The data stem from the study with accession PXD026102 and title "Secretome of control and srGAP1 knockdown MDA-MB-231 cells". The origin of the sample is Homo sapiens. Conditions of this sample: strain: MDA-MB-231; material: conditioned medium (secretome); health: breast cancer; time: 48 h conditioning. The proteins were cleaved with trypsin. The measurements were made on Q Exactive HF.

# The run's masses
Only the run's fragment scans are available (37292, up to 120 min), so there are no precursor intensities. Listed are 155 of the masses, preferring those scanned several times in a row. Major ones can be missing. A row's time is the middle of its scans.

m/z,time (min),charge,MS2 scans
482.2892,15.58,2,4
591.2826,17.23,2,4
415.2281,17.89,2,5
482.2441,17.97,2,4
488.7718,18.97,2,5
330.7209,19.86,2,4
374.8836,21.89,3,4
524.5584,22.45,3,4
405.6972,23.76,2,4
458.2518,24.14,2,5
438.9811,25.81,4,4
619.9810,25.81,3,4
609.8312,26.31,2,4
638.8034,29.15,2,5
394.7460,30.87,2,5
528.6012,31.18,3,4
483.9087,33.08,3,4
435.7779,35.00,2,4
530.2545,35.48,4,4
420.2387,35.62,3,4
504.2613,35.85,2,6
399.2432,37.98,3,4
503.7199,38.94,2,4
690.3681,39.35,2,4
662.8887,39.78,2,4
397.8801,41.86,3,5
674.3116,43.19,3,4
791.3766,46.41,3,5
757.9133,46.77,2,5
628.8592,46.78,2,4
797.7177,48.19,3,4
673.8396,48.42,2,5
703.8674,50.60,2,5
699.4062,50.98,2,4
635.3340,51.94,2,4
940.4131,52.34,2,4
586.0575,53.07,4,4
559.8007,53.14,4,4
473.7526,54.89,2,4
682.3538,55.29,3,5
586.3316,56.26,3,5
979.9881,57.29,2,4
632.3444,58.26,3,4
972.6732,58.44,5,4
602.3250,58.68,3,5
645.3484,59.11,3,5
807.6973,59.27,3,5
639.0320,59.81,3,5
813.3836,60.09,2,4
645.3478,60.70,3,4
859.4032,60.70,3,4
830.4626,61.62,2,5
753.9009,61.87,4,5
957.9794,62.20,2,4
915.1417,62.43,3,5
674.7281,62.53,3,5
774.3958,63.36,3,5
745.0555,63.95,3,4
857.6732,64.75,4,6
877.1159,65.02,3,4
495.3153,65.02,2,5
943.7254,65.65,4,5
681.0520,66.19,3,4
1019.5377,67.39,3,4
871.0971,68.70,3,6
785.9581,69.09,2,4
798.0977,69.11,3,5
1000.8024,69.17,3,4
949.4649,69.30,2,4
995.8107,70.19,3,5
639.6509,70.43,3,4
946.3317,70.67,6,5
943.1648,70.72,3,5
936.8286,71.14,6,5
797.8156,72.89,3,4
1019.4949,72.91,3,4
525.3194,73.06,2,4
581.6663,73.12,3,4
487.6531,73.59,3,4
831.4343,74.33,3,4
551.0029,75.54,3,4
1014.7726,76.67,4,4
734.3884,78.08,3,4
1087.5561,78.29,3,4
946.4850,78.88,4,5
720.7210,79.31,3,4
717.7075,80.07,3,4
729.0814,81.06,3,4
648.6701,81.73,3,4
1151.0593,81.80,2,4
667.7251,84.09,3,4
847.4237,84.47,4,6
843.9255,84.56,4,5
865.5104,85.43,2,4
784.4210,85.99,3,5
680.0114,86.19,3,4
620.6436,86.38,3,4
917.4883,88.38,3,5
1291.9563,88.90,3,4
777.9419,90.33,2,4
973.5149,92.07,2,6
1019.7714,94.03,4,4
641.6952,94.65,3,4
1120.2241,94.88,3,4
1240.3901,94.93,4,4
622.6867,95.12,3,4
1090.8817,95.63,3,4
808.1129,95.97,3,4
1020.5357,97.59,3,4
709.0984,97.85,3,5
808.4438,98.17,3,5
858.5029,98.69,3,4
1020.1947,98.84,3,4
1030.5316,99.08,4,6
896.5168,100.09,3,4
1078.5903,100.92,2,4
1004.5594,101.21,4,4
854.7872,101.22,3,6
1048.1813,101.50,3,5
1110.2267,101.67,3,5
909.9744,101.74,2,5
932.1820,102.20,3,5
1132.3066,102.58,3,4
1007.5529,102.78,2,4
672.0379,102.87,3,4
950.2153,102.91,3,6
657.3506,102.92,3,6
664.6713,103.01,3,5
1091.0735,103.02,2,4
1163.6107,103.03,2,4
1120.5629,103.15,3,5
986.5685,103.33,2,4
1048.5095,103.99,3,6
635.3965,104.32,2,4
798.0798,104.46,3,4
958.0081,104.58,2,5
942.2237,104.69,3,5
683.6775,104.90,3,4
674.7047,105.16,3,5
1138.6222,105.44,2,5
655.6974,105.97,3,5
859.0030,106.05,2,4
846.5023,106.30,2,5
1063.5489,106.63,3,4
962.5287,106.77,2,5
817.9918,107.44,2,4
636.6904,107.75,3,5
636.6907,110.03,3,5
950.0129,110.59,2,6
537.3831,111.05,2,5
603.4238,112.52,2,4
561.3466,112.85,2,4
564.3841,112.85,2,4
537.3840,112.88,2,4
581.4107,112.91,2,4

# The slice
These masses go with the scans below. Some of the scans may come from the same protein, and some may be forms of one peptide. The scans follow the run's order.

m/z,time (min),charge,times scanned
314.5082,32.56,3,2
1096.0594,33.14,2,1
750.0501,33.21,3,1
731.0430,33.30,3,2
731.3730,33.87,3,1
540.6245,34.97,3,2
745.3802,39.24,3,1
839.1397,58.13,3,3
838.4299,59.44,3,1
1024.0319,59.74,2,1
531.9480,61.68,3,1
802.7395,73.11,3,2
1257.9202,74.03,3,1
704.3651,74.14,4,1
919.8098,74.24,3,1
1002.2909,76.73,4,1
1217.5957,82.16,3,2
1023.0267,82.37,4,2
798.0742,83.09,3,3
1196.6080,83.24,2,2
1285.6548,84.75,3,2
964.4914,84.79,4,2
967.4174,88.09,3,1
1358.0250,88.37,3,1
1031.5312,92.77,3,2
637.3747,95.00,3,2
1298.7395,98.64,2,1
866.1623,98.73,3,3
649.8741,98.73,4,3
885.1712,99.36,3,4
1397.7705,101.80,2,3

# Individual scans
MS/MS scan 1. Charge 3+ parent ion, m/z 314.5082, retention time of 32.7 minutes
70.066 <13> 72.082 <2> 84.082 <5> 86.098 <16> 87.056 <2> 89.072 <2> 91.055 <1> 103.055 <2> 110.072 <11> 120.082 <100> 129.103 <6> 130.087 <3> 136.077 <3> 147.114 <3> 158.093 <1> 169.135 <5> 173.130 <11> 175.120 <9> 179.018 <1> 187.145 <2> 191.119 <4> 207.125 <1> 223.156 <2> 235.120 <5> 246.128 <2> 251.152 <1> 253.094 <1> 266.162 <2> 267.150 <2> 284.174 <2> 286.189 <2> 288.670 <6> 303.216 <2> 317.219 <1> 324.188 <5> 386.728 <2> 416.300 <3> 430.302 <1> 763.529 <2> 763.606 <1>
Fragment annotation:
| m/z | ion |
|---|---|
| 175.120 | y1 |
| 303.216 | y2 |
| 416.300 | y3 |
| 288.670 | y4²⁺ |
| 324.188 | y5²⁺ |
| 158.093 | y1-NH3 |
| 286.189 | y2-NH3 |
| 267.150 | a2 |
| 84.082 | immonium K-NH3 |
| 86.098 | immonium L/I |
| 120.082 | immonium F |
Possible identities:
1. FFAC[+57.0215]IKR (confident)
Source protein: Metalloproteinase inhibitor 2 (TIMP2, P16035)

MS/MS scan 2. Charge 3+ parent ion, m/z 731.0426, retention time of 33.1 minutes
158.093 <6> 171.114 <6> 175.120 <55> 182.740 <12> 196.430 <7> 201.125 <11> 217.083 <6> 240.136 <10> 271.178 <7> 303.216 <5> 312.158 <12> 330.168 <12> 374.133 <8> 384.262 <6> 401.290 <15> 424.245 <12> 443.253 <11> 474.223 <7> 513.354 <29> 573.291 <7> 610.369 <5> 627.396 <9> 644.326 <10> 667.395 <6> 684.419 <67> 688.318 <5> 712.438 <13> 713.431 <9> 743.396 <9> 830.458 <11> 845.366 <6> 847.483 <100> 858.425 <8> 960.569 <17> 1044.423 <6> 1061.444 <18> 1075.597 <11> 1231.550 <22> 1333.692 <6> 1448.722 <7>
Fragment annotation:
| m/z | ion |
|---|---|
| 175.120 | y1 |
| 303.216 | y2 |
| 513.354 | y4 |
| 627.396 | y5 |
| 684.419 | y6 |
| 847.483 | y7 |
| 424.245 | y7²⁺ |
| 960.569 | y8 |
| 1075.597 | y9 |
| 1333.692 | y12 |
| 1448.722 | y13 |
| 171.114 | b2 |
| 644.326 | b6 |
| 743.396 | b7 |
| 858.425 | b8 |
| 1231.550 | b12 |
| 158.093 | y1-NH3 |
| 610.369 | y5-NH3 |
| 667.395 | y6-NH3 |
| 830.458 | y7-NH3 |
| 240.136 | b3-H2O |
| 217.083 | internal-SE |
| 374.133 | internal-DSGN |
| 474.223 | internal-SEKE |
Possible identities:
1. AVSEKEVDSGNDIYGNPIKR (confident)
Source protein: Metalloproteinase inhibitor 2 (TIMP2, P16035)

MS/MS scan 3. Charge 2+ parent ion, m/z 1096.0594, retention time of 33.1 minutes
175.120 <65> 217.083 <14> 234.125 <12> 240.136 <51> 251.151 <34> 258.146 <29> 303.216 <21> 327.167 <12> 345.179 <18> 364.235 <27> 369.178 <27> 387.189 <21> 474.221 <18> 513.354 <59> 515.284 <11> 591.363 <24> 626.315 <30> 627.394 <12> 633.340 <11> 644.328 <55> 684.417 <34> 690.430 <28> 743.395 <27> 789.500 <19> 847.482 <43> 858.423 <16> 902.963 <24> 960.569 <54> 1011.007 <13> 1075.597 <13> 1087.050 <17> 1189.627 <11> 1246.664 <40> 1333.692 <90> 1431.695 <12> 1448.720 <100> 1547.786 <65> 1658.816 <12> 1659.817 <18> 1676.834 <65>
Same neutral mass as scan 2, in a different charge state and at about the same time. The peaks in common include scan 2's y4, y5, y6, y7, y8, y9, y12 and y13.
Fragment annotation:
| m/z | ion |
|---|---|
| 175.120 | y1 |
| 303.216 | y2 |
| 513.354 | y4 |
| 627.394 | y5 |
| 684.417 | y6 |
| 847.482 | y7 |
| 960.569 | y8 |
| 1075.597 | y9 |
| 1246.664 | y11 |
| 1333.692 | y12 |
| 1448.720 | y13 |
| 1547.786 | y14 |
| 1676.834 | y15 |
| 902.963 | y16²⁺ |
| 1011.007 | y18²⁺ |
| 258.146 | b3 |
| 387.189 | b4 |
| 515.284 | b5 |
| 644.328 | b6 |
| 743.395 | b7 |
| 858.423 | b8 |
| 1431.695 | y13-NH3 |
| 1658.816 | y15-H2O |
| 1659.817 | y15-NH3 |
| 240.136 | b3-H2O |
| 369.178 | b4-H2O |
| 626.315 | b6-H2O |
| 1087.050 | p-H2O²⁺ |
| 217.083 | internal-SE |
| 327.167 | internal-SEK-H2O |
| 345.179 | internal-SEK |
| 474.221 | internal-SEKE |
Possible identities:
1. AVSEKEVDSGNDIYGNPIKR (confident)
Source protein: Metalloproteinase inhibitor 2 (TIMP2, P16035)

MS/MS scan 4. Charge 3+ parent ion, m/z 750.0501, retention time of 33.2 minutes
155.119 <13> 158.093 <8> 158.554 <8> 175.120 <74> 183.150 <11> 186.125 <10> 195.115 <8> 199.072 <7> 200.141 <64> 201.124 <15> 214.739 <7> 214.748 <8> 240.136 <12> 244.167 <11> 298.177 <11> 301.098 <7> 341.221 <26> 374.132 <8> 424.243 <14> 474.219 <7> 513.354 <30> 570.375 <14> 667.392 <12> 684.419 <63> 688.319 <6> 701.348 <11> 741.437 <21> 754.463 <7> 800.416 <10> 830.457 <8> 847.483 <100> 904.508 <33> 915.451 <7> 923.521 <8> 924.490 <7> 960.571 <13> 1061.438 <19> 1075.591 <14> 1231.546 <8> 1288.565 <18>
Fragment annotation:
| m/z | ion |
|---|---|
| 175.120 | y1 |
| 513.354 | y4 |
| 684.419 | y6 |
| 847.483 | y7 |
| 424.243 | y7²⁺ |
| 960.571 | y8 |
| 1075.591 | y9 |
| 701.348 | b6 |
| 800.416 | b7 |
| 915.451 | b8 |
| 1288.565 | b12 |
| 158.093 | y1-NH3 |
| 200.141 | y3-NH3²⁺ |
| 667.392 | y6-NH3 |
| 830.457 | y7-NH3 |
| 240.136 | b3-H2O |
| 374.132 | internal-DSGN |
Possible identities:
1. AVSEK[+57.0215]EVDSGNDIYGNPIKR (unlikely)
2. AVSEKE[+57.0215]VDSGNDIYGNPIKR (unlikely)
3. AVSE[+57.0215]KEVDSGNDIYGNPIKR (unlikely)
4. [+57.0215]-AVSEKEVDSGNDIYGNPIKR (unlikely)
The site of the modification is ambiguous.
Source protein: Metalloproteinase inhibitor 2 (TIMP2, P16035), if the peptide is right

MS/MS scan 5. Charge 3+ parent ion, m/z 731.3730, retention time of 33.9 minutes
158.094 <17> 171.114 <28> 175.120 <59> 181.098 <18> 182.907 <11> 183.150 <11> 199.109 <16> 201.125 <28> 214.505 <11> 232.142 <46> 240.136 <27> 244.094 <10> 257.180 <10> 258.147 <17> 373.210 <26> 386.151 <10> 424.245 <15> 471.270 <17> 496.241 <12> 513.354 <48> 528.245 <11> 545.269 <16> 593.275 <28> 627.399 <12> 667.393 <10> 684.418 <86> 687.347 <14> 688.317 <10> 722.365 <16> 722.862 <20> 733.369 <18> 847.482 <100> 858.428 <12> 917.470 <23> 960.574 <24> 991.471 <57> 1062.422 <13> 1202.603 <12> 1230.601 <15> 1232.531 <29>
Against scan 2, this peptide measures about 0.99 Da heavier. Shared peaks include that scan's b8, y1, y4, y5, y6, y7, y7²⁺ and y8. Moved by the same mass: scan 2's b12 to 1232.531.
Fragment annotation:
| m/z | ion |
|---|---|
| 175.120 | y1 |
| 513.354 | y4 |
| 257.180 | y4²⁺ |
| 627.399 | y5 |
| 684.418 | y6 |
| 847.482 | y7 |
| 424.245 | y7²⁺ |
| 960.574 | y8 |
| 171.114 | b2 |
| 258.147 | b3 |
| 858.428 | b8 |
| 1232.531 | b12 |
| 158.094 | y1-NH3 |
| 667.393 | y6-NH3 |
| 240.136 | b3-H2O |
Possible identities:
1. AVSEKEVDSGN[+0.9840]DIYGNPIKR (likely)
Source protein: Metalloproteinase inhibitor 2 (TIMP2, P16035), if the peptide is right

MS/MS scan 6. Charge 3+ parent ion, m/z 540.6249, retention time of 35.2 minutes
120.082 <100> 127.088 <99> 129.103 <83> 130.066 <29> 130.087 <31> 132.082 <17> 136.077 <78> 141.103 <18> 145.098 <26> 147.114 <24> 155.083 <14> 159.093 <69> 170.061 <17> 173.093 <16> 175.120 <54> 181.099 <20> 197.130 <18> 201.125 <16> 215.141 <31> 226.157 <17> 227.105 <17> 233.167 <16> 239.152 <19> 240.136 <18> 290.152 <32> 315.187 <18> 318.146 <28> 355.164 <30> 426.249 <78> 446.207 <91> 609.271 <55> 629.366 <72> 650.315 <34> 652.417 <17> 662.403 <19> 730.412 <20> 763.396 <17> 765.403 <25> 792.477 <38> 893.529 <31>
Fragment annotation:
| m/z | ion |
|---|---|
| 147.114 | y1 |
| 629.366 | y5 |
| 315.187 | y5²⁺ |
| 730.412 | y6 |
| 155.083 | b1 |
| 318.146 | b2 |
| 446.207 | b3 |
| 609.271 | b4 |
| 129.103 | y1-H2O |
| 130.087 | y1-NH3 |
| 127.088 | a1 |
| 290.152 | a2 |
| 355.164 | internal-PEQ |
| 136.077 | immonium Y |
Possible identities:
1. [+57.0215]-PYQYPALTPEQKK (probable)
Source protein: Fructose-bisphosphate aldolase A (ALDOA, P04075)

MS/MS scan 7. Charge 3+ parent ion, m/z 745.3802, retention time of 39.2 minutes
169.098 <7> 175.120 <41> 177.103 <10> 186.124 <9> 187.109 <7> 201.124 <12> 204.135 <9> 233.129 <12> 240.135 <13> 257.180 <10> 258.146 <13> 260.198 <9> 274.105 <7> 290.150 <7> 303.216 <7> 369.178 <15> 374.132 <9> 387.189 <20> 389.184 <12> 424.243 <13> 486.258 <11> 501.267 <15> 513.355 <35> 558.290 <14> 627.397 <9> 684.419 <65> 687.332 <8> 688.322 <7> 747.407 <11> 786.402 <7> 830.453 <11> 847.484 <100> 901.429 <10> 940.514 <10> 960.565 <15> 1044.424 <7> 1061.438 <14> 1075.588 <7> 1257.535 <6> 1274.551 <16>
Fragment annotation: no ion series assigned
Possible identities: unassigned

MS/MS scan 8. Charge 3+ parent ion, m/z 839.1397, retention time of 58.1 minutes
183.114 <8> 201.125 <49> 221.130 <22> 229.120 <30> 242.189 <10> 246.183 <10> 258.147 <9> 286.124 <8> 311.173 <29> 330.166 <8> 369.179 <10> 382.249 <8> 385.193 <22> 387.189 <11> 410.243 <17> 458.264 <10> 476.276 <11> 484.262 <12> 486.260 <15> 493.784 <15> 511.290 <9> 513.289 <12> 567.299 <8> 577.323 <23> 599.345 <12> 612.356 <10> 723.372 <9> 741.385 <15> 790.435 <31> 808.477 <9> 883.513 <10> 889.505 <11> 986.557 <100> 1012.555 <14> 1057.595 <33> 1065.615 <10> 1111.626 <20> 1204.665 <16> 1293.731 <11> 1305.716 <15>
Fragment annotation:
| m/z | ion |
|---|---|
| 246.183 | y2 |
| 476.276 | y4 |
| 577.323 | y5 |
| 790.435 | y7 |
| 889.505 | y8 |
| 986.557 | y9 |
| 493.784 | y9²⁺ |
| 1057.595 | y10 |
| 1204.665 | y11 |
| 1305.716 | y12 |
| 229.120 | b2 |
| 330.166 | b3 |
| 387.189 | b4 |
| 486.260 | b5 |
| 599.345 | b6 |
| 1012.555 | b10 |
| 1111.626 | b11 |
| 458.264 | y4-H2O |
| 369.179 | b4-H2O |
| 1293.731 | b13-H2O |
| 201.125 | a2 |
| 242.189 | internal-LK |
| 258.147 | internal-TGV |
| 286.124 | internal-PGM |
| 311.173 | internal-PVN |
| 385.193 | internal-PGMV |
| 410.243 | internal-PVNV |
| 484.262 | internal-PGMVV |
| 511.290 | internal-PVNVT |
Possible identities:
1. VETGVLKPGMVVTFAPVNVTTEVK (confident)
Source protein: Elongation factor 1-alpha 1 (EEF1A1, P68104) (or a close relative)

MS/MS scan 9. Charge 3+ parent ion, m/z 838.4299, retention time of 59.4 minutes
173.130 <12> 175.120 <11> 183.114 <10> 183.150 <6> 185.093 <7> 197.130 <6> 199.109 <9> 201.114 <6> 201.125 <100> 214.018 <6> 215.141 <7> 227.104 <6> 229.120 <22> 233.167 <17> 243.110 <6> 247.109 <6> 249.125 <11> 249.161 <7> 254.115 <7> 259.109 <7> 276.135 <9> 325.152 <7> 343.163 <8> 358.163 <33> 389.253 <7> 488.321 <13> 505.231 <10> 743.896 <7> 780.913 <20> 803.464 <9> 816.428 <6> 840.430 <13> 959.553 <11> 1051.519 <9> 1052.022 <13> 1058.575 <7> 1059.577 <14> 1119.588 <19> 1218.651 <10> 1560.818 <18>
Fragment annotation:
| m/z | ion |
|---|---|
| 389.253 | y4 |
| 488.321 | y5 |
| 803.464 | y8 |
| 959.553 | y10 |
| 1119.588 | y11 |
| 1218.651 | y12 |
| 1560.818 | y16 |
| 780.913 | y16²⁺ |
| 816.428 | y17²⁺ |
| 229.120 | b2 |
| 358.163 | b3 |
| 505.231 | b4 |
| 201.125 | a2 |
| 185.093 | internal-PS |
| 343.163 | internal-APSS |
Possible identities:
1. DIEFIYTAPSSAVC[+57.0215]GVSLDVGGKK (probable)
Source protein: Metalloproteinase inhibitor 2 (TIMP2, P16035)

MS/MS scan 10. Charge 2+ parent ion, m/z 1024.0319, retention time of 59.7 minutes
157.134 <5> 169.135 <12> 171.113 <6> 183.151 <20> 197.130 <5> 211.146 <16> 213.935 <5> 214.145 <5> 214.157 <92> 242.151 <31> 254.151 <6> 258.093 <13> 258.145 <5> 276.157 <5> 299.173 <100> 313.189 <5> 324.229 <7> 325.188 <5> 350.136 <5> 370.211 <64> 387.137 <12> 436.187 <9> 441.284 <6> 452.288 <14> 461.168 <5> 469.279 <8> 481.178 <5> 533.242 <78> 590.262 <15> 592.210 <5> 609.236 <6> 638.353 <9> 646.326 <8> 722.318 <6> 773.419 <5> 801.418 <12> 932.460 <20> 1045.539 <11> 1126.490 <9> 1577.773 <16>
Fragment annotation: no ion series assigned
Possible identities: unknown

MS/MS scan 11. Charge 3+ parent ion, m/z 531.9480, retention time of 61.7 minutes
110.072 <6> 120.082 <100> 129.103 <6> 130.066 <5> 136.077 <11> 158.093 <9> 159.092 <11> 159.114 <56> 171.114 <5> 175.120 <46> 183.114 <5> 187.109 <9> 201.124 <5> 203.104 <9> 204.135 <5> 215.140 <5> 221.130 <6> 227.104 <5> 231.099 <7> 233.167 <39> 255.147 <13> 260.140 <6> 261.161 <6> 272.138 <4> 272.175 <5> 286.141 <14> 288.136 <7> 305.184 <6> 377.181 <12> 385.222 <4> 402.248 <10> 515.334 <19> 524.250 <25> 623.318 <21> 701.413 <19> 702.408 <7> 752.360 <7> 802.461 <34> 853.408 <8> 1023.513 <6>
Fragment annotation:
| m/z | ion |
|---|---|
| 175.120 | y1 |
| 377.181 | y3 |
| 524.250 | y4 |
| 623.318 | y5 |
| 752.360 | y6 |
| 853.408 | y7 |
| 1023.513 | y9 |
| 187.109 | b2 |
| 158.093 | y1-NH3 |
| 272.138 | y2-H2O |
| 159.114 | a2 |
| 171.114 | internal-LG |
| 203.104 | internal-TE-CO |
| 215.140 | internal-IT |
| 231.099 | internal-TE |
| 286.141 | internal-LGD |
| 120.082 | immonium F |
Possible identities:
1. SVLGDVGITEVFSDR (confident)
Source protein: Alpha-1-antiproteinase (SERPINA1, P34955, Bos taurus), a common contaminant

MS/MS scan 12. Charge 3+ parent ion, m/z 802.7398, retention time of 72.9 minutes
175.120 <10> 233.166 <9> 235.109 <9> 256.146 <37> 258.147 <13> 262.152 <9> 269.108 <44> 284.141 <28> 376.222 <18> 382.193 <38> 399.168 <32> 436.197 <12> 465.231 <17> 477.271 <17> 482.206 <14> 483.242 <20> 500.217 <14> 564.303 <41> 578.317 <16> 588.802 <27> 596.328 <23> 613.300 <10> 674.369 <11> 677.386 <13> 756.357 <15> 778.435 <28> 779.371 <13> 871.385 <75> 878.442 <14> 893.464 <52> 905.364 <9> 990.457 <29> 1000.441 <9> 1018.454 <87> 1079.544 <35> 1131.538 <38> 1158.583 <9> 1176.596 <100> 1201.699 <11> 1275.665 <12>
Fragment annotation:
| m/z | ion |
|---|---|
| 376.222 | y3 |
| 477.271 | y4 |
| 564.303 | y5 |
| 677.386 | y6 |
| 778.435 | y7 |
| 893.464 | y8 |
| 1079.544 | y9 |
| 1176.596 | y10 |
| 588.802 | y10²⁺ |
| 1275.665 | y11 |
| 269.108 | b2 |
| 382.193 | b3 |
| 483.242 | b4 |
| 596.328 | b5 |
| 756.357 | b6 |
| 871.385 | b7 |
| 436.197 | b7²⁺ |
| 1018.454 | b8 |
| 1131.538 | b9 |
| 258.147 | y2-NH3 |
| 1158.583 | y10-H2O |
| 465.231 | b4-H2O |
| 578.317 | b5-H2O |
| 1000.441 | b8-H2O |
| 990.457 | a8 |
| 256.146 | internal-PW-CO |
| 284.141 | internal-PW |
| 399.168 | internal-PWD |
| 500.217 | internal-PWDT |
| 613.300 | internal-PWDTL |
Possible identities:
1. MHITLC[+57.0215]DFIVPWDTLSTTQK (confident)
Source protein: Metalloproteinase inhibitor 2 (TIMP2, P16035)

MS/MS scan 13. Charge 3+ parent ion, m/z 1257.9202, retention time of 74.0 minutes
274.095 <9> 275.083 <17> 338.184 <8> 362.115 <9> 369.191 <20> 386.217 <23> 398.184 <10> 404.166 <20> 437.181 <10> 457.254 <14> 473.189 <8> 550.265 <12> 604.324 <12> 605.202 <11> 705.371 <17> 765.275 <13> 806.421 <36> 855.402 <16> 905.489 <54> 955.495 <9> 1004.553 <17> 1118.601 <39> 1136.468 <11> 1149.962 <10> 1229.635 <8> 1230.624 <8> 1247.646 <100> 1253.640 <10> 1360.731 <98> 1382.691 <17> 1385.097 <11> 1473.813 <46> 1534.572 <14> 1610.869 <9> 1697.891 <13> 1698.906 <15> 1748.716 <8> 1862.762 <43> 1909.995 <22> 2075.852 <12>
Fragment annotation:
| m/z | ion |
|---|---|
| 386.217 | y3 |
| 457.254 | y4 |
| 604.324 | y5 |
| 705.371 | y6 |
| 806.421 | y7 |
| 905.489 | y8 |
| 1004.553 | y9 |
| 1118.601 | y10 |
| 1247.646 | y11 |
| 1360.731 | y12 |
| 1473.813 | y13 |
| 1610.869 | y14 |
| 1697.891 | y15 |
| 1909.995 | y17 |
| 955.495 | y17²⁺ |
| 1382.691 | y24²⁺ |
| 404.166 | b3 |
| 765.275 | b6 |
| 1534.572 | b12 |
| 1748.716 | b14 |
| 1862.762 | b15 |
| 1149.962 | b19²⁺ |
| 369.191 | y3-NH3 |
| 1229.635 | y11-H2O |
| 1230.624 | y11-NH3 |
| 275.083 | internal-C[+57.0215]N |
| 338.184 | internal-SHL |
| 362.115 | internal-C[+57.0215]NS |
| 398.184 | internal-PYH |
| 437.181 | internal-PDSH |
| 550.265 | internal-PDSHL |
| 1698.906 | y15 isotope |
Possible identities:
1. C[+39.9949]FIC[+57.0215]NSQDPYHETLNPDSHLIENVVTTFAPNR (likely)
Source protein: Laminin subunit beta-1 (LAMB1, P07942), if the peptide is right

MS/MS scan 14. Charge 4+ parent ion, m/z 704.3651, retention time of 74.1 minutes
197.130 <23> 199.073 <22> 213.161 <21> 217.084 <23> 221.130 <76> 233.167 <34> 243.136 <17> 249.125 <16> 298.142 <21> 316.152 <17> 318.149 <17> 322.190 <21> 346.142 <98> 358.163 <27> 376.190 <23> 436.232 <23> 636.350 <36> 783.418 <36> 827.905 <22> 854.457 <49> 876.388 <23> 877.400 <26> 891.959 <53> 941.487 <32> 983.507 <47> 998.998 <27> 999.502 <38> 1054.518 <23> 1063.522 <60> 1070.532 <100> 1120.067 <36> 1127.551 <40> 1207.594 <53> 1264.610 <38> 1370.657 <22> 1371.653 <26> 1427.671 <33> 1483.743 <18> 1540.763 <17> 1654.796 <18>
Fragment annotation:
| m/z | ion |
|---|---|
| 322.190 | y2 |
| 436.232 | y3 |
| 636.350 | y5 |
| 783.418 | y6 |
| 854.457 | y7 |
| 983.507 | y8 |
| 1070.532 | y9 |
| 1264.610 | y10 |
| 1427.671 | y11 |
| 1540.763 | y12 |
| 1654.796 | y13 |
| 827.905 | y13²⁺ |
| 891.959 | y14²⁺ |
| 941.487 | y15²⁺ |
| 998.998 | y16²⁺ |
| 1063.522 | y17²⁺ |
| 1120.067 | y18²⁺ |
| 213.161 | b2 |
| 1054.518 | y17-H2O²⁺ |
| 199.073 | internal-DT-H2O |
| 217.084 | internal-DT |
| 221.130 | internal-TF-CO |
| 243.136 | internal-LE |
| 249.125 | internal-TF |
| 298.142 | internal-VDT-H2O |
| 316.152 | internal-VDT |
| 358.163 | internal-LED |
| 999.502 | y16²⁺ isotope |
Possible identities:
1. LVDTFLEDVKNLYH[+57.0215]SEAFSINFR (likely)
Source protein: Alpha-1-antiproteinase (SERPINA1, P34955, Bos taurus), a common contaminant, if the peptide is right

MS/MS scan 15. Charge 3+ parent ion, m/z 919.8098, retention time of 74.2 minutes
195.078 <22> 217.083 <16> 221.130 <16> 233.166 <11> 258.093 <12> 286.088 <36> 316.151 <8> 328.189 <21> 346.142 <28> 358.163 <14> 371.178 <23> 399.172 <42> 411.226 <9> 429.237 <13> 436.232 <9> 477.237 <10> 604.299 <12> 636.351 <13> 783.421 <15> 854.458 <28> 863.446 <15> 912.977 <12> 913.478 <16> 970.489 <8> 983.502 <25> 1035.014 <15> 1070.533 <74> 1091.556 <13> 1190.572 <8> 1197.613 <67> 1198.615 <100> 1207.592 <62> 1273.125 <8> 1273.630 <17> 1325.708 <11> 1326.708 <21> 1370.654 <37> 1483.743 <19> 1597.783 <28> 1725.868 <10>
Fragment annotation:
| m/z | ion |
|---|---|
| 436.232 | y3 |
| 636.351 | y5 |
| 783.421 | y6 |
| 854.458 | y7 |
| 983.502 | y8 |
| 1070.533 | y9 |
| 1207.592 | y10 |
| 604.299 | y10²⁺ |
| 1370.654 | y11 |
| 1483.743 | y12 |
| 1597.783 | y13 |
| 1725.868 | y14 |
| 863.446 | y14²⁺ |
| 912.977 | y15²⁺ |
| 970.489 | y16²⁺ |
| 1035.014 | y17²⁺ |
| 1091.556 | y18²⁺ |
| 1273.125 | y21²⁺ |
| 328.189 | b3 |
| 429.237 | b4 |
| 1190.572 | y10-NH3 |
| 411.226 | b4-H2O |
| 217.083 | internal-DT |
| 316.151 | internal-VDT |
| 358.163 | internal-LED |
| 477.237 | internal-DTFL |
| 913.478 | y15²⁺ isotope |
| 1273.630 | y21²⁺ isotope |
Possible identities:
1. LVDTFLEDVKNLYHSEAFSINFR (confident)
Source protein: Alpha-1-antiproteinase (SERPINA1, P34955, Bos taurus), a common contaminant

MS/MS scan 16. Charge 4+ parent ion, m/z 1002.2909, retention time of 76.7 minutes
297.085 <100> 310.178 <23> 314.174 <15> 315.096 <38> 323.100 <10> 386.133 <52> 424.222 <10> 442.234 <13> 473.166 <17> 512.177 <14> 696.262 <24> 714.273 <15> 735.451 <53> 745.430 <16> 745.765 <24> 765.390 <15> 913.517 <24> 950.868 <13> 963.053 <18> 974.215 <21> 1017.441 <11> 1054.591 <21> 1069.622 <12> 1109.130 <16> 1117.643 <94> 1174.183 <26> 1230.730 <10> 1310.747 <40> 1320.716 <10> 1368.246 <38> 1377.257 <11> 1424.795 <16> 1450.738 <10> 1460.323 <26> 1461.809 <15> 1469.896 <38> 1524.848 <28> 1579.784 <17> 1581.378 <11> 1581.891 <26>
Fragment annotation:
| m/z | ion |
|---|---|
| 310.178 | y2 |
| 1469.896 | y12 |
| 735.451 | y12²⁺ |
| 1117.643 | y19²⁺ |
| 745.430 | y19³⁺ |
| 1174.183 | y20²⁺ |
| 1230.730 | y21²⁺ |
| 1310.747 | y22²⁺ |
| 1368.246 | y23²⁺ |
| 1424.795 | y24²⁺ |
| 1460.323 | y25²⁺ |
| 1524.848 | y26²⁺ |
| 1581.378 | y27²⁺ |
| 1054.591 | y27³⁺ |
| 315.096 | b3 |
| 386.133 | b4 |
| 473.166 | b5 |
| 1109.130 | y19-NH3²⁺ |
| 297.085 | b3-H2O |
| 512.177 | b6-H2O |
| 714.273 | b8-H2O |
| 314.174 | internal-LEA |
| 442.234 | internal-PTDK |
| 745.765 | y19³⁺ isotope |
| 1581.891 | y27²⁺ isotope |
Possible identities:
1. [+27.9949]-DGNASGTTLLEALDC[+57.0215]ILPPTRPTDKPLRLPLQDVYK (possible)
Source protein: Elongation factor 1-alpha 1 (EEF1A1, P68104) (or a close relative), if the peptide is right

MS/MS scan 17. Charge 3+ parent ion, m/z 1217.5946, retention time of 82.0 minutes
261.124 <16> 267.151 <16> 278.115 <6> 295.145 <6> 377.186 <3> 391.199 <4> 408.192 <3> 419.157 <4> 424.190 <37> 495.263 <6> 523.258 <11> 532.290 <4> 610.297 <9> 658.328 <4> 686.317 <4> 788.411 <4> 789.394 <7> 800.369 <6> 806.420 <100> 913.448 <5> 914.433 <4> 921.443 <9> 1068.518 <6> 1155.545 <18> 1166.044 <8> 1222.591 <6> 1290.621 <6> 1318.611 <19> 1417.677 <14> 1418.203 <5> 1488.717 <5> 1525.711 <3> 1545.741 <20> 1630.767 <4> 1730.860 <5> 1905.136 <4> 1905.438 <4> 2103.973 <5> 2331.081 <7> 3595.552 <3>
Fragment annotation:
| m/z | ion |
|---|---|
| 610.297 | y5 |
| 806.420 | y7 |
| 921.443 | y8 |
| 1068.518 | y9 |
| 1155.545 | y10 |
| 1318.611 | y11 |
| 1417.677 | y12 |
| 1488.717 | y13 |
| 1545.741 | y14 |
| 1730.860 | y16 |
| 2103.973 | y19 |
| 2331.081 | y22 |
| 1166.044 | y22²⁺ |
| 1222.591 | y23²⁺ |
| 295.145 | b2 |
| 788.411 | y7-H2O |
| 789.394 | y7-NH3 |
| 267.151 | a2 |
| 261.124 | internal-PY |
| 278.115 | internal-YN |
| 377.186 | internal-VYN |
| 391.199 | internal-YNI |
| 408.192 | internal-FPY |
| 424.190 | internal-PYY |
| 523.258 | internal-PYYV |
| 686.317 | internal-PYYVY |
| 800.369 | internal-PYYVYN |
Possible identities:
1. FFPYYVYNIIGGLDEEGKGAVYSFDPVGSYQR (probable)
Source protein: Proteasome subunit beta type-1 (PSMB1, P20618)

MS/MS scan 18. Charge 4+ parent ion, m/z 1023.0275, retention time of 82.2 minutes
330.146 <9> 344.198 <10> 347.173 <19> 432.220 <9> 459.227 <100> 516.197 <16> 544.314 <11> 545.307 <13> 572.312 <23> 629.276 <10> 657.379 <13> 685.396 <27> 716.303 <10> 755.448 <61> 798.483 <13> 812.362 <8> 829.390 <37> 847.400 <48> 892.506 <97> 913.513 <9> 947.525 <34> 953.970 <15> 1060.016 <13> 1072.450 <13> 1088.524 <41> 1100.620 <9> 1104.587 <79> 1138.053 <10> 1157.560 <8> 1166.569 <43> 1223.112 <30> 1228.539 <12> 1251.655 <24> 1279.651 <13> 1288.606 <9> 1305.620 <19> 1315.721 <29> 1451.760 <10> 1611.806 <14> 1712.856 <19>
Fragment annotation:
| m/z | ion |
|---|---|
| 432.220 | y3 |
| 545.307 | y4 |
| 755.448 | y6 |
| 892.506 | y7 |
| 1104.587 | y9 |
| 1251.655 | y10 |
| 1451.760 | y12 |
| 1611.806 | y13 |
| 1712.856 | y14 |
| 953.970 | y16²⁺ |
| 1060.016 | y18²⁺ |
| 1088.524 | y19²⁺ |
| 1138.053 | y20²⁺ |
| 1166.569 | y21²⁺ |
| 1223.112 | y22²⁺ |
| 1279.651 | y23²⁺ |
| 347.173 | b3 |
| 847.400 | b8 |
| 1305.620 | b12 |
| 1157.560 | y21-H2O²⁺ |
| 330.146 | b3-NH3 |
| 629.276 | b6-H2O |
| 716.303 | b7-H2O |
| 829.390 | b8-H2O |
| 344.198 | internal-PVF |
| 459.227 | internal-PVFD |
| 572.312 | internal-PVFDL |
| 685.396 | internal-PVFDLL |
Possible identities:
1. QAFQGDSIPVFDLLILGVGPDGHTC[+57.0215]SLFPDHPLLQER (confident)
Source protein: 6-phosphogluconolactonase (PGLS, O95336)

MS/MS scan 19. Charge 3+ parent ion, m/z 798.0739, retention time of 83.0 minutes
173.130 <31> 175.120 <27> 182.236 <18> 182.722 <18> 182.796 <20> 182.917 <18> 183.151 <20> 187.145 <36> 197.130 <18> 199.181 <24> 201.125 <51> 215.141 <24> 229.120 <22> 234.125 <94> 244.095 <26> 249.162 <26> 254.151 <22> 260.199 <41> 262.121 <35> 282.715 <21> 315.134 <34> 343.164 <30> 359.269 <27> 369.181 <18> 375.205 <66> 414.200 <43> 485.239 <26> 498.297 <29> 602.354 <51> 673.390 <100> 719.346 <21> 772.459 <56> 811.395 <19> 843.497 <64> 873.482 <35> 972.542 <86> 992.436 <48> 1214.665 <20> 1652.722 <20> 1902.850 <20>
Fragment annotation:
| m/z | ion |
|---|---|
| 260.199 | y2 |
| 359.269 | y3 |
| 602.354 | y5 |
| 673.390 | y6 |
| 772.459 | y7 |
| 843.497 | y8 |
| 972.542 | y9 |
| 262.121 | b2 |
| 375.205 | b3 |
| 719.346 | b6 |
| 992.436 | b9 |
| 234.125 | a2 |
| 173.130 | internal-SI-CO |
| 187.145 | internal-LT-CO |
| 197.130 | internal-LT-H2O |
| 201.125 | internal-SI |
| 215.141 | internal-LT |
| 229.120 | internal-DL |
| 244.095 | internal-QD |
| 315.134 | internal-ANE |
| 343.164 | internal-NEV |
| 414.200 | internal-VANE |
Possible identities:
1. NFLTQDSADLDSIEAVANEVLK (confident)
Source protein: Laminin subunit beta-1 (LAMB1, P07942)

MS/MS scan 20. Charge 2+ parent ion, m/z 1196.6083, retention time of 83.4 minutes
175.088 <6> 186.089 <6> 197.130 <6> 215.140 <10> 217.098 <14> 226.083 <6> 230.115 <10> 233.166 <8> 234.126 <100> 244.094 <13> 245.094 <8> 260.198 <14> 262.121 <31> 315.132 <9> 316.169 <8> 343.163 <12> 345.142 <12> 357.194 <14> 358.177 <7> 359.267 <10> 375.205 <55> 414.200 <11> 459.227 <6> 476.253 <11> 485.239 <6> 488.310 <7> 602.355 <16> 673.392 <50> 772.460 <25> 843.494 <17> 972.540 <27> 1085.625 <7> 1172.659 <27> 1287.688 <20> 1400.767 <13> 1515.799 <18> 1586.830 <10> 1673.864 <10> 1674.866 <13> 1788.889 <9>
Same neutral mass as scan 19, at another charge and at about the same time. Shared peaks include scan 19's b3, y2, y3, y5, y6, y7, y8 and y9.
Fragment annotation:
| m/z | ion |
|---|---|
| 260.198 | y2 |
| 359.267 | y3 |
| 488.310 | y4 |
| 602.355 | y5 |
| 673.392 | y6 |
| 772.460 | y7 |
| 843.494 | y8 |
| 972.540 | y9 |
| 1085.625 | y10 |
| 1172.659 | y11 |
| 1287.688 | y12 |
| 1400.767 | y13 |
| 1515.799 | y14 |
| 1586.830 | y15 |
| 1673.864 | y16 |
| 1788.889 | y17 |
| 262.121 | b2 |
| 375.205 | b3 |
| 476.253 | b4 |
| 245.094 | b2-NH3 |
| 357.194 | b3-H2O |
| 358.177 | b3-NH3 |
| 459.227 | b4-NH3 |
| 234.126 | a2 |
| 186.089 | internal-AN |
| 197.130 | internal-LT-H2O |
| 215.140 | internal-LT |
| 230.115 | internal-TQ |
| 244.094 | internal-QD |
| 315.132 | internal-ANE |
| 343.163 | internal-NEV |
| 345.142 | internal-TQD |
| 414.200 | internal-VANE |
| 1674.866 | y16 isotope |
Possible identities:
1. NFLTQDSADLDSIEAVANEVLK (confident)
Source protein: Laminin subunit beta-1 (LAMB1, P07942)

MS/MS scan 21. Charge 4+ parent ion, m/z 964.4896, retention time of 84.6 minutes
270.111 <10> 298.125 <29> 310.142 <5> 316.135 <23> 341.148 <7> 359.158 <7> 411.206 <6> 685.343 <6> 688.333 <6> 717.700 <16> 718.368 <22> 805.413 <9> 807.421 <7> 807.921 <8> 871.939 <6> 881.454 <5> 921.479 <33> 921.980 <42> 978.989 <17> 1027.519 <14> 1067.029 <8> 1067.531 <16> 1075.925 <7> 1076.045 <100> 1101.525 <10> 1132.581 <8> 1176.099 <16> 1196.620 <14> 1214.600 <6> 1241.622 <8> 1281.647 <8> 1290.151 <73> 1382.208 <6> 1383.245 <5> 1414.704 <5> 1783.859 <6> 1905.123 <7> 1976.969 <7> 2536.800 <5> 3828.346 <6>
Fragment annotation:
| m/z | ion |
|---|---|
| 1196.620 | y9 |
| 807.421 | y12²⁺ |
| 871.939 | y13²⁺ |
| 921.479 | y14²⁺ |
| 978.989 | y15²⁺ |
| 1027.519 | y16²⁺ |
| 685.343 | y16³⁺ |
| 1076.045 | y17²⁺ |
| 717.700 | y17³⁺ |
| 1132.581 | y18²⁺ |
| 1176.099 | y19²⁺ |
| 1241.622 | y20²⁺ |
| 1290.151 | y21²⁺ |
| 1382.208 | y23²⁺ |
| 359.158 | b4 |
| 411.206 | y6-H2O²⁺ |
| 1067.029 | y17-H2O²⁺ |
| 1067.531 | y17-NH3²⁺ |
| 1281.647 | y21-NH3²⁺ |
| 270.111 | b3-H2O |
| 341.148 | b4-H2O |
| 298.125 | internal-PMS-H2O |
| 310.142 | internal-PPD |
| 316.135 | internal-PMS |
| 807.921 | y12²⁺ isotope |
| 921.980 | y14²⁺ isotope |
Possible identities:
1. GTEAVGSTFLEAIPMSLPPDVEFNRPFLC[+57.0215]ILYDR (probable)
Source protein: Alpha-1-antiproteinase (SERPINA1, P34955, Bos taurus), a common contaminant

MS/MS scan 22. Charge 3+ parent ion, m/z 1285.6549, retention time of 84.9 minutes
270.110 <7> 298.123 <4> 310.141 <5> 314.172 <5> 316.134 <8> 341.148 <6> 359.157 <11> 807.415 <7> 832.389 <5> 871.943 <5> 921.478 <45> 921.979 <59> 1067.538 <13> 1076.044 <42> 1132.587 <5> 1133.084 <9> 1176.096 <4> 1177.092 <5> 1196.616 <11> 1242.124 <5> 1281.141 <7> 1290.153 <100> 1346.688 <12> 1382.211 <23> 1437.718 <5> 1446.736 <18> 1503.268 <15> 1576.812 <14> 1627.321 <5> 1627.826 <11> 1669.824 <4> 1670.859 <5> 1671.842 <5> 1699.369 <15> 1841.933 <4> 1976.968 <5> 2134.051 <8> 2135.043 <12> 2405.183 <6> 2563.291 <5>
Same neutral mass as scan 21, in a different charge state and at about the same time. The peaks in common include scan 21's y12²⁺, y13²⁺, y14²⁺, y17²⁺, y18²⁺, y19²⁺, y21²⁺ and y23²⁺.
Fragment annotation:
| m/z | ion |
|---|---|
| 1196.616 | y9 |
| 807.415 | y12²⁺ |
| 871.943 | y13²⁺ |
| 1841.933 | y14 |
| 921.478 | y14²⁺ |
| 1076.044 | y17²⁺ |
| 1132.587 | y18²⁺ |
| 1176.096 | y19²⁺ |
| 1290.153 | y21²⁺ |
| 1346.688 | y22²⁺ |
| 1382.211 | y23²⁺ |
| 1446.736 | y24²⁺ |
| 1503.268 | y25²⁺ |
| 1576.812 | y26²⁺ |
| 1627.321 | y27²⁺ |
| 1670.859 | y28²⁺ |
| 1699.369 | y29²⁺ |
| 359.157 | b4 |
| 2134.051 | y17-NH3 |
| 1067.538 | y17-NH3²⁺ |
| 1281.141 | y21-H2O²⁺ |
| 1437.718 | y24-H2O²⁺ |
| 270.110 | b3-H2O |
| 341.148 | b4-H2O |
| 832.389 | b9-H2O |
| 298.123 | internal-PMS-H2O |
| 310.141 | internal-PPD |
| 314.172 | internal-LEA |
| 316.134 | internal-PMS |
| 921.979 | y14²⁺ isotope |
| 1133.084 | y18²⁺ isotope |
| 1627.826 | y27²⁺ isotope |
| 2135.043 | y17-NH3 isotope |
Possible identities:
1. GTEAVGSTFLEAIPMSLPPDVEFNRPFLC[+57.0215]ILYDR (confident)
Source protein: Alpha-1-antiproteinase (SERPINA1, P34955, Bos taurus), a common contaminant

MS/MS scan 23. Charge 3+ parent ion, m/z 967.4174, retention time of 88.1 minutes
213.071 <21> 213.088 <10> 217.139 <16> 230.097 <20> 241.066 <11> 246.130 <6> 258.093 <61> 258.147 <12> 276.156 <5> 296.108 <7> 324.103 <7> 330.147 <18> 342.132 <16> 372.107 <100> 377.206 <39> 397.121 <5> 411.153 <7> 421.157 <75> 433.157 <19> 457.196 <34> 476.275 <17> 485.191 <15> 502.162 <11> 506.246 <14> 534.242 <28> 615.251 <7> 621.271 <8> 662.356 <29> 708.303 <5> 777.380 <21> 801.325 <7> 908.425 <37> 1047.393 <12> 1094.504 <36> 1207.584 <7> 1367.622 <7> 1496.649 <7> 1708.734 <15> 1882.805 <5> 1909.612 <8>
Fragment annotation:
| m/z | ion |
|---|---|
| 276.156 | y2 |
| 377.206 | y3 |
| 476.275 | y4 |
| 662.356 | y5 |
| 777.380 | y6 |
| 908.425 | y7 |
| 1094.504 | y8 |
| 1207.584 | y9 |
| 1367.622 | y10 |
| 1496.649 | y11 |
| 1708.734 | y13 |
| 1882.805 | y15 |
| 241.066 | b2 |
| 372.107 | b3 |
| 485.191 | b4 |
| 258.147 | y2-H2O |
| 213.071 | a2 |
| 457.196 | a4 |
| 213.088 | internal-PD |
| 230.097 | internal-PC[+57.0215]-CO |
| 258.093 | internal-PC[+57.0215] |
| 296.108 | internal-C[+57.0215]Y-CO |
| 324.103 | internal-C[+57.0215]Y |
| 342.132 | internal-PDE |
| 421.157 | internal-PC[+57.0215]Y |
| 433.157 | internal-WMD |
| 502.162 | internal-PDEC[+57.0215] |
| 534.242 | internal-IPC[+57.0215]Y |
| 615.251 | internal-PDEC[+57.0215]L |
| 621.271 | internal-PC[+57.0215]YIS |
| 708.303 | internal-PC[+57.0215]YISS |
| 801.325 | internal-PDEC[+57.0215]LW |
Possible identities:
1. C[+39.9949]PMIPC[+57.0215]YISSPDEC[+57.0215]LWMDWVTEK (likely)
Source protein: Metalloproteinase inhibitor 2 (TIMP2, P16035), if the peptide is right

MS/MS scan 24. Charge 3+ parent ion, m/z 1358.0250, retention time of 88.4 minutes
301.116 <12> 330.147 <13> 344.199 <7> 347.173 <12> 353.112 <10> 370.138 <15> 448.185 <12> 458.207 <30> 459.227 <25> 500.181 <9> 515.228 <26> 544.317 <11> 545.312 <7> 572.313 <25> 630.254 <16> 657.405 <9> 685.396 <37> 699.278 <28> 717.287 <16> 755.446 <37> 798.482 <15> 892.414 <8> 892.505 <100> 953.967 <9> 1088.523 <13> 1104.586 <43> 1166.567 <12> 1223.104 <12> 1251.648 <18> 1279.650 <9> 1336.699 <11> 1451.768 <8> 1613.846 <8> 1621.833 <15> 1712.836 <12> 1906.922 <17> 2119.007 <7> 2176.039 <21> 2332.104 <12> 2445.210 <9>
Relative to scan 18, the neutral mass is about 17.03 Da lighter. Shared peaks include that scan's y10, y12, y14, y16²⁺, y19²⁺, y21²⁺, y22²⁺ and y23²⁺. Moved by the same mass: scan 18's b3 to 330.147.
Fragment annotation:
| m/z | ion |
|---|---|
| 545.312 | y4 |
| 755.446 | y6 |
| 892.505 | y7 |
| 1104.586 | y9 |
| 1251.648 | y10 |
| 1451.768 | y12 |
| 1712.836 | y14 |
| 1906.922 | y16 |
| 953.967 | y16²⁺ |
| 2119.007 | y18 |
| 2176.039 | y19 |
| 1088.523 | y19²⁺ |
| 2332.104 | y21 |
| 1166.567 | y21²⁺ |
| 2445.210 | y22 |
| 1223.104 | y22²⁺ |
| 1279.650 | y23²⁺ |
| 1621.833 | y29²⁺ |
| 330.147 | b3 |
| 458.207 | b4 |
| 515.228 | b5 |
| 630.254 | b6 |
| 717.287 | b7 |
| 699.278 | b7-H2O |
| 301.116 | internal-QGD |
| 344.199 | internal-PVF |
| 347.173 | internal-AFQ |
| 448.185 | internal-FQGD |
| 459.227 | internal-PVFD |
| 572.313 | internal-PVFDL |
| 685.396 | internal-PVFDLL |
Possible identities:
1. [-17.0265]-QAFQGDSIPVFDLLILGVGPDGHTC[+57.0215]SLFPDHPLLQER (confident)
Source protein: 6-phosphogluconolactonase (PGLS, O95336)

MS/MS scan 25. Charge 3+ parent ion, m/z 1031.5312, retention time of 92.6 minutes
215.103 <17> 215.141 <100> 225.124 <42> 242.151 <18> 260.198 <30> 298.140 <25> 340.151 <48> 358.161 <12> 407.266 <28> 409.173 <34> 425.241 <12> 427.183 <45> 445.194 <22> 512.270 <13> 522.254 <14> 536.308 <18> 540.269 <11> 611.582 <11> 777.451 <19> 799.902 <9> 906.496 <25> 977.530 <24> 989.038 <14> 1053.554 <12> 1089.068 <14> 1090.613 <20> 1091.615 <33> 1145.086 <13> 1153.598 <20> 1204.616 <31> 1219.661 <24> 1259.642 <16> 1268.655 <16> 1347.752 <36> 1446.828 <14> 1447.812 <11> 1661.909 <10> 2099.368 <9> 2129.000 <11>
Fragment annotation:
| m/z | ion |
|---|---|
| 260.198 | y2 |
| 407.266 | y3 |
| 536.308 | y4 |
| 777.451 | y6 |
| 906.496 | y7 |
| 977.530 | y8 |
| 1090.613 | y9 |
| 1219.661 | y10 |
| 1347.752 | y11 |
| 1446.828 | y12 |
| 1661.909 | y14 |
| 989.038 | y17²⁺ |
| 1053.554 | y18²⁺ |
| 1089.068 | y19²⁺ |
| 1153.598 | y20²⁺ |
| 358.161 | b3 |
| 445.194 | b4 |
| 1145.086 | y20-NH3²⁺ |
| 1259.642 | y22-NH3²⁺ |
| 225.124 | b2-H2O |
| 340.151 | b3-H2O |
| 427.183 | b4-H2O |
| 540.269 | b5-H2O |
| 215.141 | a2 |
| 242.151 | internal-LQ |
Possible identities:
1. ELDSLQTEAESLDNTVKELAEQLEFIK (confident)
Source protein: Laminin subunit beta-1 (LAMB1, P07942)

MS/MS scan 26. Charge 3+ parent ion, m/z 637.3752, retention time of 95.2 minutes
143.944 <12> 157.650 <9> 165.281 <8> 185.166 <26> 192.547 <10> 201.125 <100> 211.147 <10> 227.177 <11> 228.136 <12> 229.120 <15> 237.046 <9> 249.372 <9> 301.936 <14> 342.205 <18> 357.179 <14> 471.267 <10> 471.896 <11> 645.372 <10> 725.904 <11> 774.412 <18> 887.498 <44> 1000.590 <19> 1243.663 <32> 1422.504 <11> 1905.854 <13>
Fragment annotation:
| m/z | ion |
|---|---|
| 645.372 | y5 |
| 774.412 | y6 |
| 887.498 | y7 |
| 1000.590 | y8 |
| 1243.663 | y10 |
| 229.120 | b2 |
| 342.205 | b3 |
| 201.125 | a2 |
| 227.177 | internal-LL |
| 228.136 | internal-LN |
| 357.179 | internal-LNE |
Possible identities:
1. DLLVLLNEILEQVKDR (probable)
Source protein: Condensin complex subunit 3 (NCAPG, Q9BPX3)

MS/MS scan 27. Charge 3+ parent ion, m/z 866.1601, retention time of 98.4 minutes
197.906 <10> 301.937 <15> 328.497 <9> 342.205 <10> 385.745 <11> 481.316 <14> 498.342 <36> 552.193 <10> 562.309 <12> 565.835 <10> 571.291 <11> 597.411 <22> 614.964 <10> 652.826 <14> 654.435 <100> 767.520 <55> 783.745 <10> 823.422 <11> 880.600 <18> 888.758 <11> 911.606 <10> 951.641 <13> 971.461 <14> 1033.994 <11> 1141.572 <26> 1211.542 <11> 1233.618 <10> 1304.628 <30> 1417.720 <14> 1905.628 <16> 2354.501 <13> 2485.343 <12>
Fragment annotation:
| m/z | ion |
|---|---|
| 498.342 | y4 |
| 597.411 | y5 |
| 654.435 | y6 |
| 767.520 | y7 |
| 880.600 | y8 |
| 951.641 | y9 |
| 971.461 | b8 |
| 1141.572 | b10 |
| 571.291 | b10²⁺ |
| 1304.628 | b11 |
| 652.826 | b11²⁺ |
| 1417.720 | b12 |
| 823.422 | b14²⁺ |
| 481.316 | y4-NH3 |
| 342.205 | internal-IVE |
Possible identities:
1. IRLPDDC[+57.0215]TIGYIVEALLGVPLIR (probable)
Source protein: Beta-1,3-N-acetylglucosaminyltransferase lunatic fringe (LFNG, Q8NES3)

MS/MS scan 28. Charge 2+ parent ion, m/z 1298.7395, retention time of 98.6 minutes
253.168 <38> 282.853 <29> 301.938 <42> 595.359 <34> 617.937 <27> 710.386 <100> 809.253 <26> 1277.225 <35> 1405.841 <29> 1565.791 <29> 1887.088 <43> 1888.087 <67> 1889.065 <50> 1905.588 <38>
Fragment annotation:
| m/z | ion |
|---|---|
| 1887.088 | y17 |
| 595.359 | b5 |
| 710.386 | b6 |
| 253.168 | b2-NH3 |
| 1888.087 | y17 isotope |
Possible identities:
1. IRLPDDC[+57.0215]TIGYIVEALLGVPLIR (possible)
Source protein: Beta-1,3-N-acetylglucosaminyltransferase lunatic fringe (LFNG, Q8NES3), if the peptide is right

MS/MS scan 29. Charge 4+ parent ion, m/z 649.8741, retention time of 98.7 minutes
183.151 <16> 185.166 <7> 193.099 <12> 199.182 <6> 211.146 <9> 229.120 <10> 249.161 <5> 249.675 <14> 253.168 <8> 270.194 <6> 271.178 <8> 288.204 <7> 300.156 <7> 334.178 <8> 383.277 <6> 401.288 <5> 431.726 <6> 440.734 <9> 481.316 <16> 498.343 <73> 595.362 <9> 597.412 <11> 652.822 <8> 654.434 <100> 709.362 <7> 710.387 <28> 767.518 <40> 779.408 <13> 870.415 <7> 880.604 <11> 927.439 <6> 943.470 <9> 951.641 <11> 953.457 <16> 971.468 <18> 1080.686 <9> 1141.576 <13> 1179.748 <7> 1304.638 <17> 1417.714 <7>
The same neutral mass as scan 27, in a different charge state and at about the same time. The peaks in common include scan 27's b11²⁺, b12, y4, y5, y6, y7, y8 and y9.
Fragment annotation:
| m/z | ion |
|---|---|
| 288.204 | y2 |
| 401.288 | y3 |
| 498.343 | y4 |
| 249.675 | y4²⁺ |
| 597.412 | y5 |
| 654.434 | y6 |
| 767.518 | y7 |
| 880.604 | y8 |
| 951.641 | y9 |
| 1080.686 | y10 |
| 1179.748 | y11 |
| 270.194 | b2 |
| 383.277 | b3 |
| 595.362 | b5 |
| 710.387 | b6 |
| 870.415 | b7 |
| 971.468 | b8 |
| 1141.576 | b10 |
| 1304.638 | b11 |
| 652.822 | b11²⁺ |
| 1417.714 | b12 |
| 709.362 | b12²⁺ |
| 271.178 | y2-NH3 |
| 481.316 | y4-NH3 |
| 253.168 | b2-NH3 |
| 953.457 | b8-H2O |
| 943.470 | a8 |
| 183.151 | internal-LP-CO |
| 211.146 | internal-LP |
| 229.120 | internal-VE |
| 300.156 | internal-VEA |
| 334.178 | internal-IGY |
Possible identities:
1. IRLPDDC[+57.0215]TIGYIVEALLGVPLIR (confident)
Source protein: Beta-1,3-N-acetylglucosaminyltransferase lunatic fringe (LFNG, Q8NES3)

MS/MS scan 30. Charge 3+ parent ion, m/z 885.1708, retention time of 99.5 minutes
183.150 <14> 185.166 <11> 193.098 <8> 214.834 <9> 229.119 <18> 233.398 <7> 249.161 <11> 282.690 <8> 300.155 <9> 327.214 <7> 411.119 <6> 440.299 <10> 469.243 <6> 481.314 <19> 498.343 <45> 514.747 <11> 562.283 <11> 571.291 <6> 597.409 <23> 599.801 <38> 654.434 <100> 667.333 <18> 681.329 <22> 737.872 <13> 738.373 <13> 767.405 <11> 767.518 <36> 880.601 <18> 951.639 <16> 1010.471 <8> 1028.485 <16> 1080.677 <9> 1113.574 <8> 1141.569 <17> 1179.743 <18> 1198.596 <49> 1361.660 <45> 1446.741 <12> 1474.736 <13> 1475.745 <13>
Relative to scan 29, this peptide measures about 57.02 Da heavier. The peaks in common include that scan's y4, y5, y6, y7, y8, y9, y10 and y11. Shifted by that mass: that scan's b2 to 327.214, b3 to 440.299, b6 to 767.405, b8 to 1028.485, b10 to 1198.596.
Fragment annotation:
| m/z | ion |
|---|---|
| 498.343 | y4 |
| 597.409 | y5 |
| 654.434 | y6 |
| 767.518 | y7 |
| 880.601 | y8 |
| 951.639 | y9 |
| 1080.677 | y10 |
| 1179.743 | y11 |
| 327.214 | b2 |
| 440.299 | b3 |
| 767.405 | b6 |
| 1028.485 | b8 |
| 514.747 | b8²⁺ |
| 1141.569 | b9 |
| 571.291 | b9²⁺ |
| 1198.596 | b10 |
| 599.801 | b10²⁺ |
| 1361.660 | b11 |
| 681.329 | b11²⁺ |
| 1474.736 | b12 |
| 737.872 | b12²⁺ |
| 481.314 | y4-NH3 |
| 1010.471 | b8-H2O |
| 562.283 | b9-H2O²⁺ |
| 1113.574 | a9 |
| 1446.741 | a12 |
| 229.119 | internal-VE |
| 300.155 | internal-VEA |
| 738.373 | b12²⁺ isotope |
| 1475.745 | b12 isotope |
Possible identities:
1. [+57.0215]-IRLPDDC[+57.0215]TIGYIVEALLGVPLIR (likely)
Source protein: Beta-1,3-N-acetylglucosaminyltransferase lunatic fringe (LFNG, Q8NES3), if the peptide is right

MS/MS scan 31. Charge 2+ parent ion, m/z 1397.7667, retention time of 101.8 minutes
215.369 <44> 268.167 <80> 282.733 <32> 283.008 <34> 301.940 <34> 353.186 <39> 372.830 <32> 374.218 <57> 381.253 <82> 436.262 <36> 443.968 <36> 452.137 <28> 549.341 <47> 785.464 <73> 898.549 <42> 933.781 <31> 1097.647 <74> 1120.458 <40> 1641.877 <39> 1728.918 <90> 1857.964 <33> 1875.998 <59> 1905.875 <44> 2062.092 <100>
Fragment annotation:
| m/z | ion |
|---|---|
| 374.218 | y3 |
| 785.464 | y7 |
| 898.549 | y8 |
| 1097.647 | y11 |
| 1641.877 | y16 |
| 1728.918 | y17 |
| 1875.998 | y18 |
| 2062.092 | y20 |
| 353.186 | b4 |
| 1857.964 | y18-H2O |
| 268.167 | internal-PGL |
| 381.253 | internal-PGLI |
| 549.341 | internal-PAPGLI |
Possible identities:
1. [+42.0106]-AAPAPGLISVFSSSQELGAALAQLVAQR (probable)
Source protein: 6-phosphogluconolactonase (PGLS, O95336)

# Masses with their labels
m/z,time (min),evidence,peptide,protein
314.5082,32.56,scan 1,FFAC[+57.0215]IKR,TIMP2
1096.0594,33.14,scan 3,AVSEKEVDSGNDIYGNPIKR,TIMP2
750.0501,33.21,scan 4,AVSEK[+57.0215]EVDSGNDIYGNPIKR (only a guess),"TIMP2, if the peptide is right"
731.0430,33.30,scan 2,AVSEKEVDSGNDIYGNPIKR,TIMP2
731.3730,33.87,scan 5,AVSEKEVDSGN[+0.9840]DIYGNPIKR (uncertain),"TIMP2, if the peptide is right"
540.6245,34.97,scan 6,[+57.0215]-PYQYPALTPEQKK,ALDOA
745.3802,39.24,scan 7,unlabelled,-
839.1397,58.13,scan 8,VETGVLKPGMVVTFAPVNVTTEVK,EEF1A1 (or a close relative)
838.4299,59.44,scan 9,DIEFIYTAPSSAVC[+57.0215]GVSLDVGGKK,TIMP2
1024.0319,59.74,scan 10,unlabelled,-
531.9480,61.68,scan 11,SVLGDVGITEVFSDR,"SERPINA1 of Bos taurus, a contaminant"
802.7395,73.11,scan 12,MHITLC[+57.0215]DFIVPWDTLSTTQK,TIMP2
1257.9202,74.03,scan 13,C[+39.9949]FIC[+57.0215]NSQDPYHETLNPDSHLIENVVTTFAPNR (uncertain),"LAMB1, if the peptide is right"
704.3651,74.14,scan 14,LVDTFLEDVKNLYH[+57.0215]SEAFSINFR (uncertain),"SERPINA1 of Bos taurus, a contaminant, if the peptide is right"
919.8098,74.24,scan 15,LVDTFLEDVKNLYHSEAFSINFR,"SERPINA1 of Bos taurus, a contaminant"
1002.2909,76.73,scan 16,[+27.9949]-DGNASGTTLLEALDC[+57.0215]ILPPTRPTDKPLRLPLQDVYK (only a guess),"EEF1A1 (or a close relative), if the peptide is right"
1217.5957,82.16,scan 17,FFPYYVYNIIGGLDEEGKGAVYSFDPVGSYQR,PSMB1
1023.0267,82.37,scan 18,QAFQGDSIPVFDLLILGVGPDGHTC[+57.0215]SLFPDHPLLQER,PGLS
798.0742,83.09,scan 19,NFLTQDSADLDSIEAVANEVLK,LAMB1
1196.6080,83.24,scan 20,NFLTQDSADLDSIEAVANEVLK,LAMB1
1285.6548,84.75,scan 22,GTEAVGSTFLEAIPMSLPPDVEFNRPFLC[+57.0215]ILYDR,"SERPINA1 of Bos taurus, a contaminant"
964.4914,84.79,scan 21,GTEAVGSTFLEAIPMSLPPDVEFNRPFLC[+57.0215]ILYDR,"SERPINA1 of Bos taurus, a contaminant"
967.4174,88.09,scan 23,C[+39.9949]PMIPC[+57.0215]YISSPDEC[+57.0215]LWMDWVTEK (uncertain),"TIMP2, if the peptide is right"
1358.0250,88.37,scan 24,[-17.0265]-QAFQGDSIPVFDLLILGVGPDGHTC[+57.0215]SLFPDHPLLQER,PGLS
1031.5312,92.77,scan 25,ELDSLQTEAESLDNTVKELAEQLEFIK,LAMB1
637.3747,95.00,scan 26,DLLVLLNEILEQVKDR,NCAPG
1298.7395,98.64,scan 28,IRLPDDC[+57.0215]TIGYIVEALLGVPLIR (uncertain),"LFNG, if the peptide is right"
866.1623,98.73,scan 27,IRLPDDC[+57.0215]TIGYIVEALLGVPLIR,LFNG
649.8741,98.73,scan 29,IRLPDDC[+57.0215]TIGYIVEALLGVPLIR,LFNG
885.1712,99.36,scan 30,[+57.0215]-IRLPDDC[+57.0215]TIGYIVEALLGVPLIR (uncertain),"LFNG, if the peptide is right"
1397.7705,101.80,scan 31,[+42.0106]-AAPAPGLISVFSSSQELGAALAQLVAQR,PGLS

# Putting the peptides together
- Scans 1, 2, 3, 9 and 12: 4 peptides of Metalloproteinase inhibitor 2 (TIMP2, P16035). These scans cover residues 49-68, 85-108, 122-141 and 190-196 of its 220 residues. Scans 4, 5 and 23 may belong here too.
- Scans 11, 15, 21 and 22: 3 peptides of Alpha-1-antiproteinase (SERPINA1, P34955, Bos taurus), a common contaminant. These scans cover residues 148-170, 323-337 and 366-399 of its 416 residues. Scan 14 may belong here too.
- Scans 18, 24 and 31: 2 peptides of 6-phosphogluconolactonase (PGLS, O95336). These scans cover residues 2-29 and 132-168 of its 258 residues.
- Scans 19, 20 and 25: 2 peptides of Laminin subunit beta-1 (LAMB1, P07942). These scans cover residues 1284-1310 and 1509-1530 of its 1786 residues. Scan 13 may belong here too.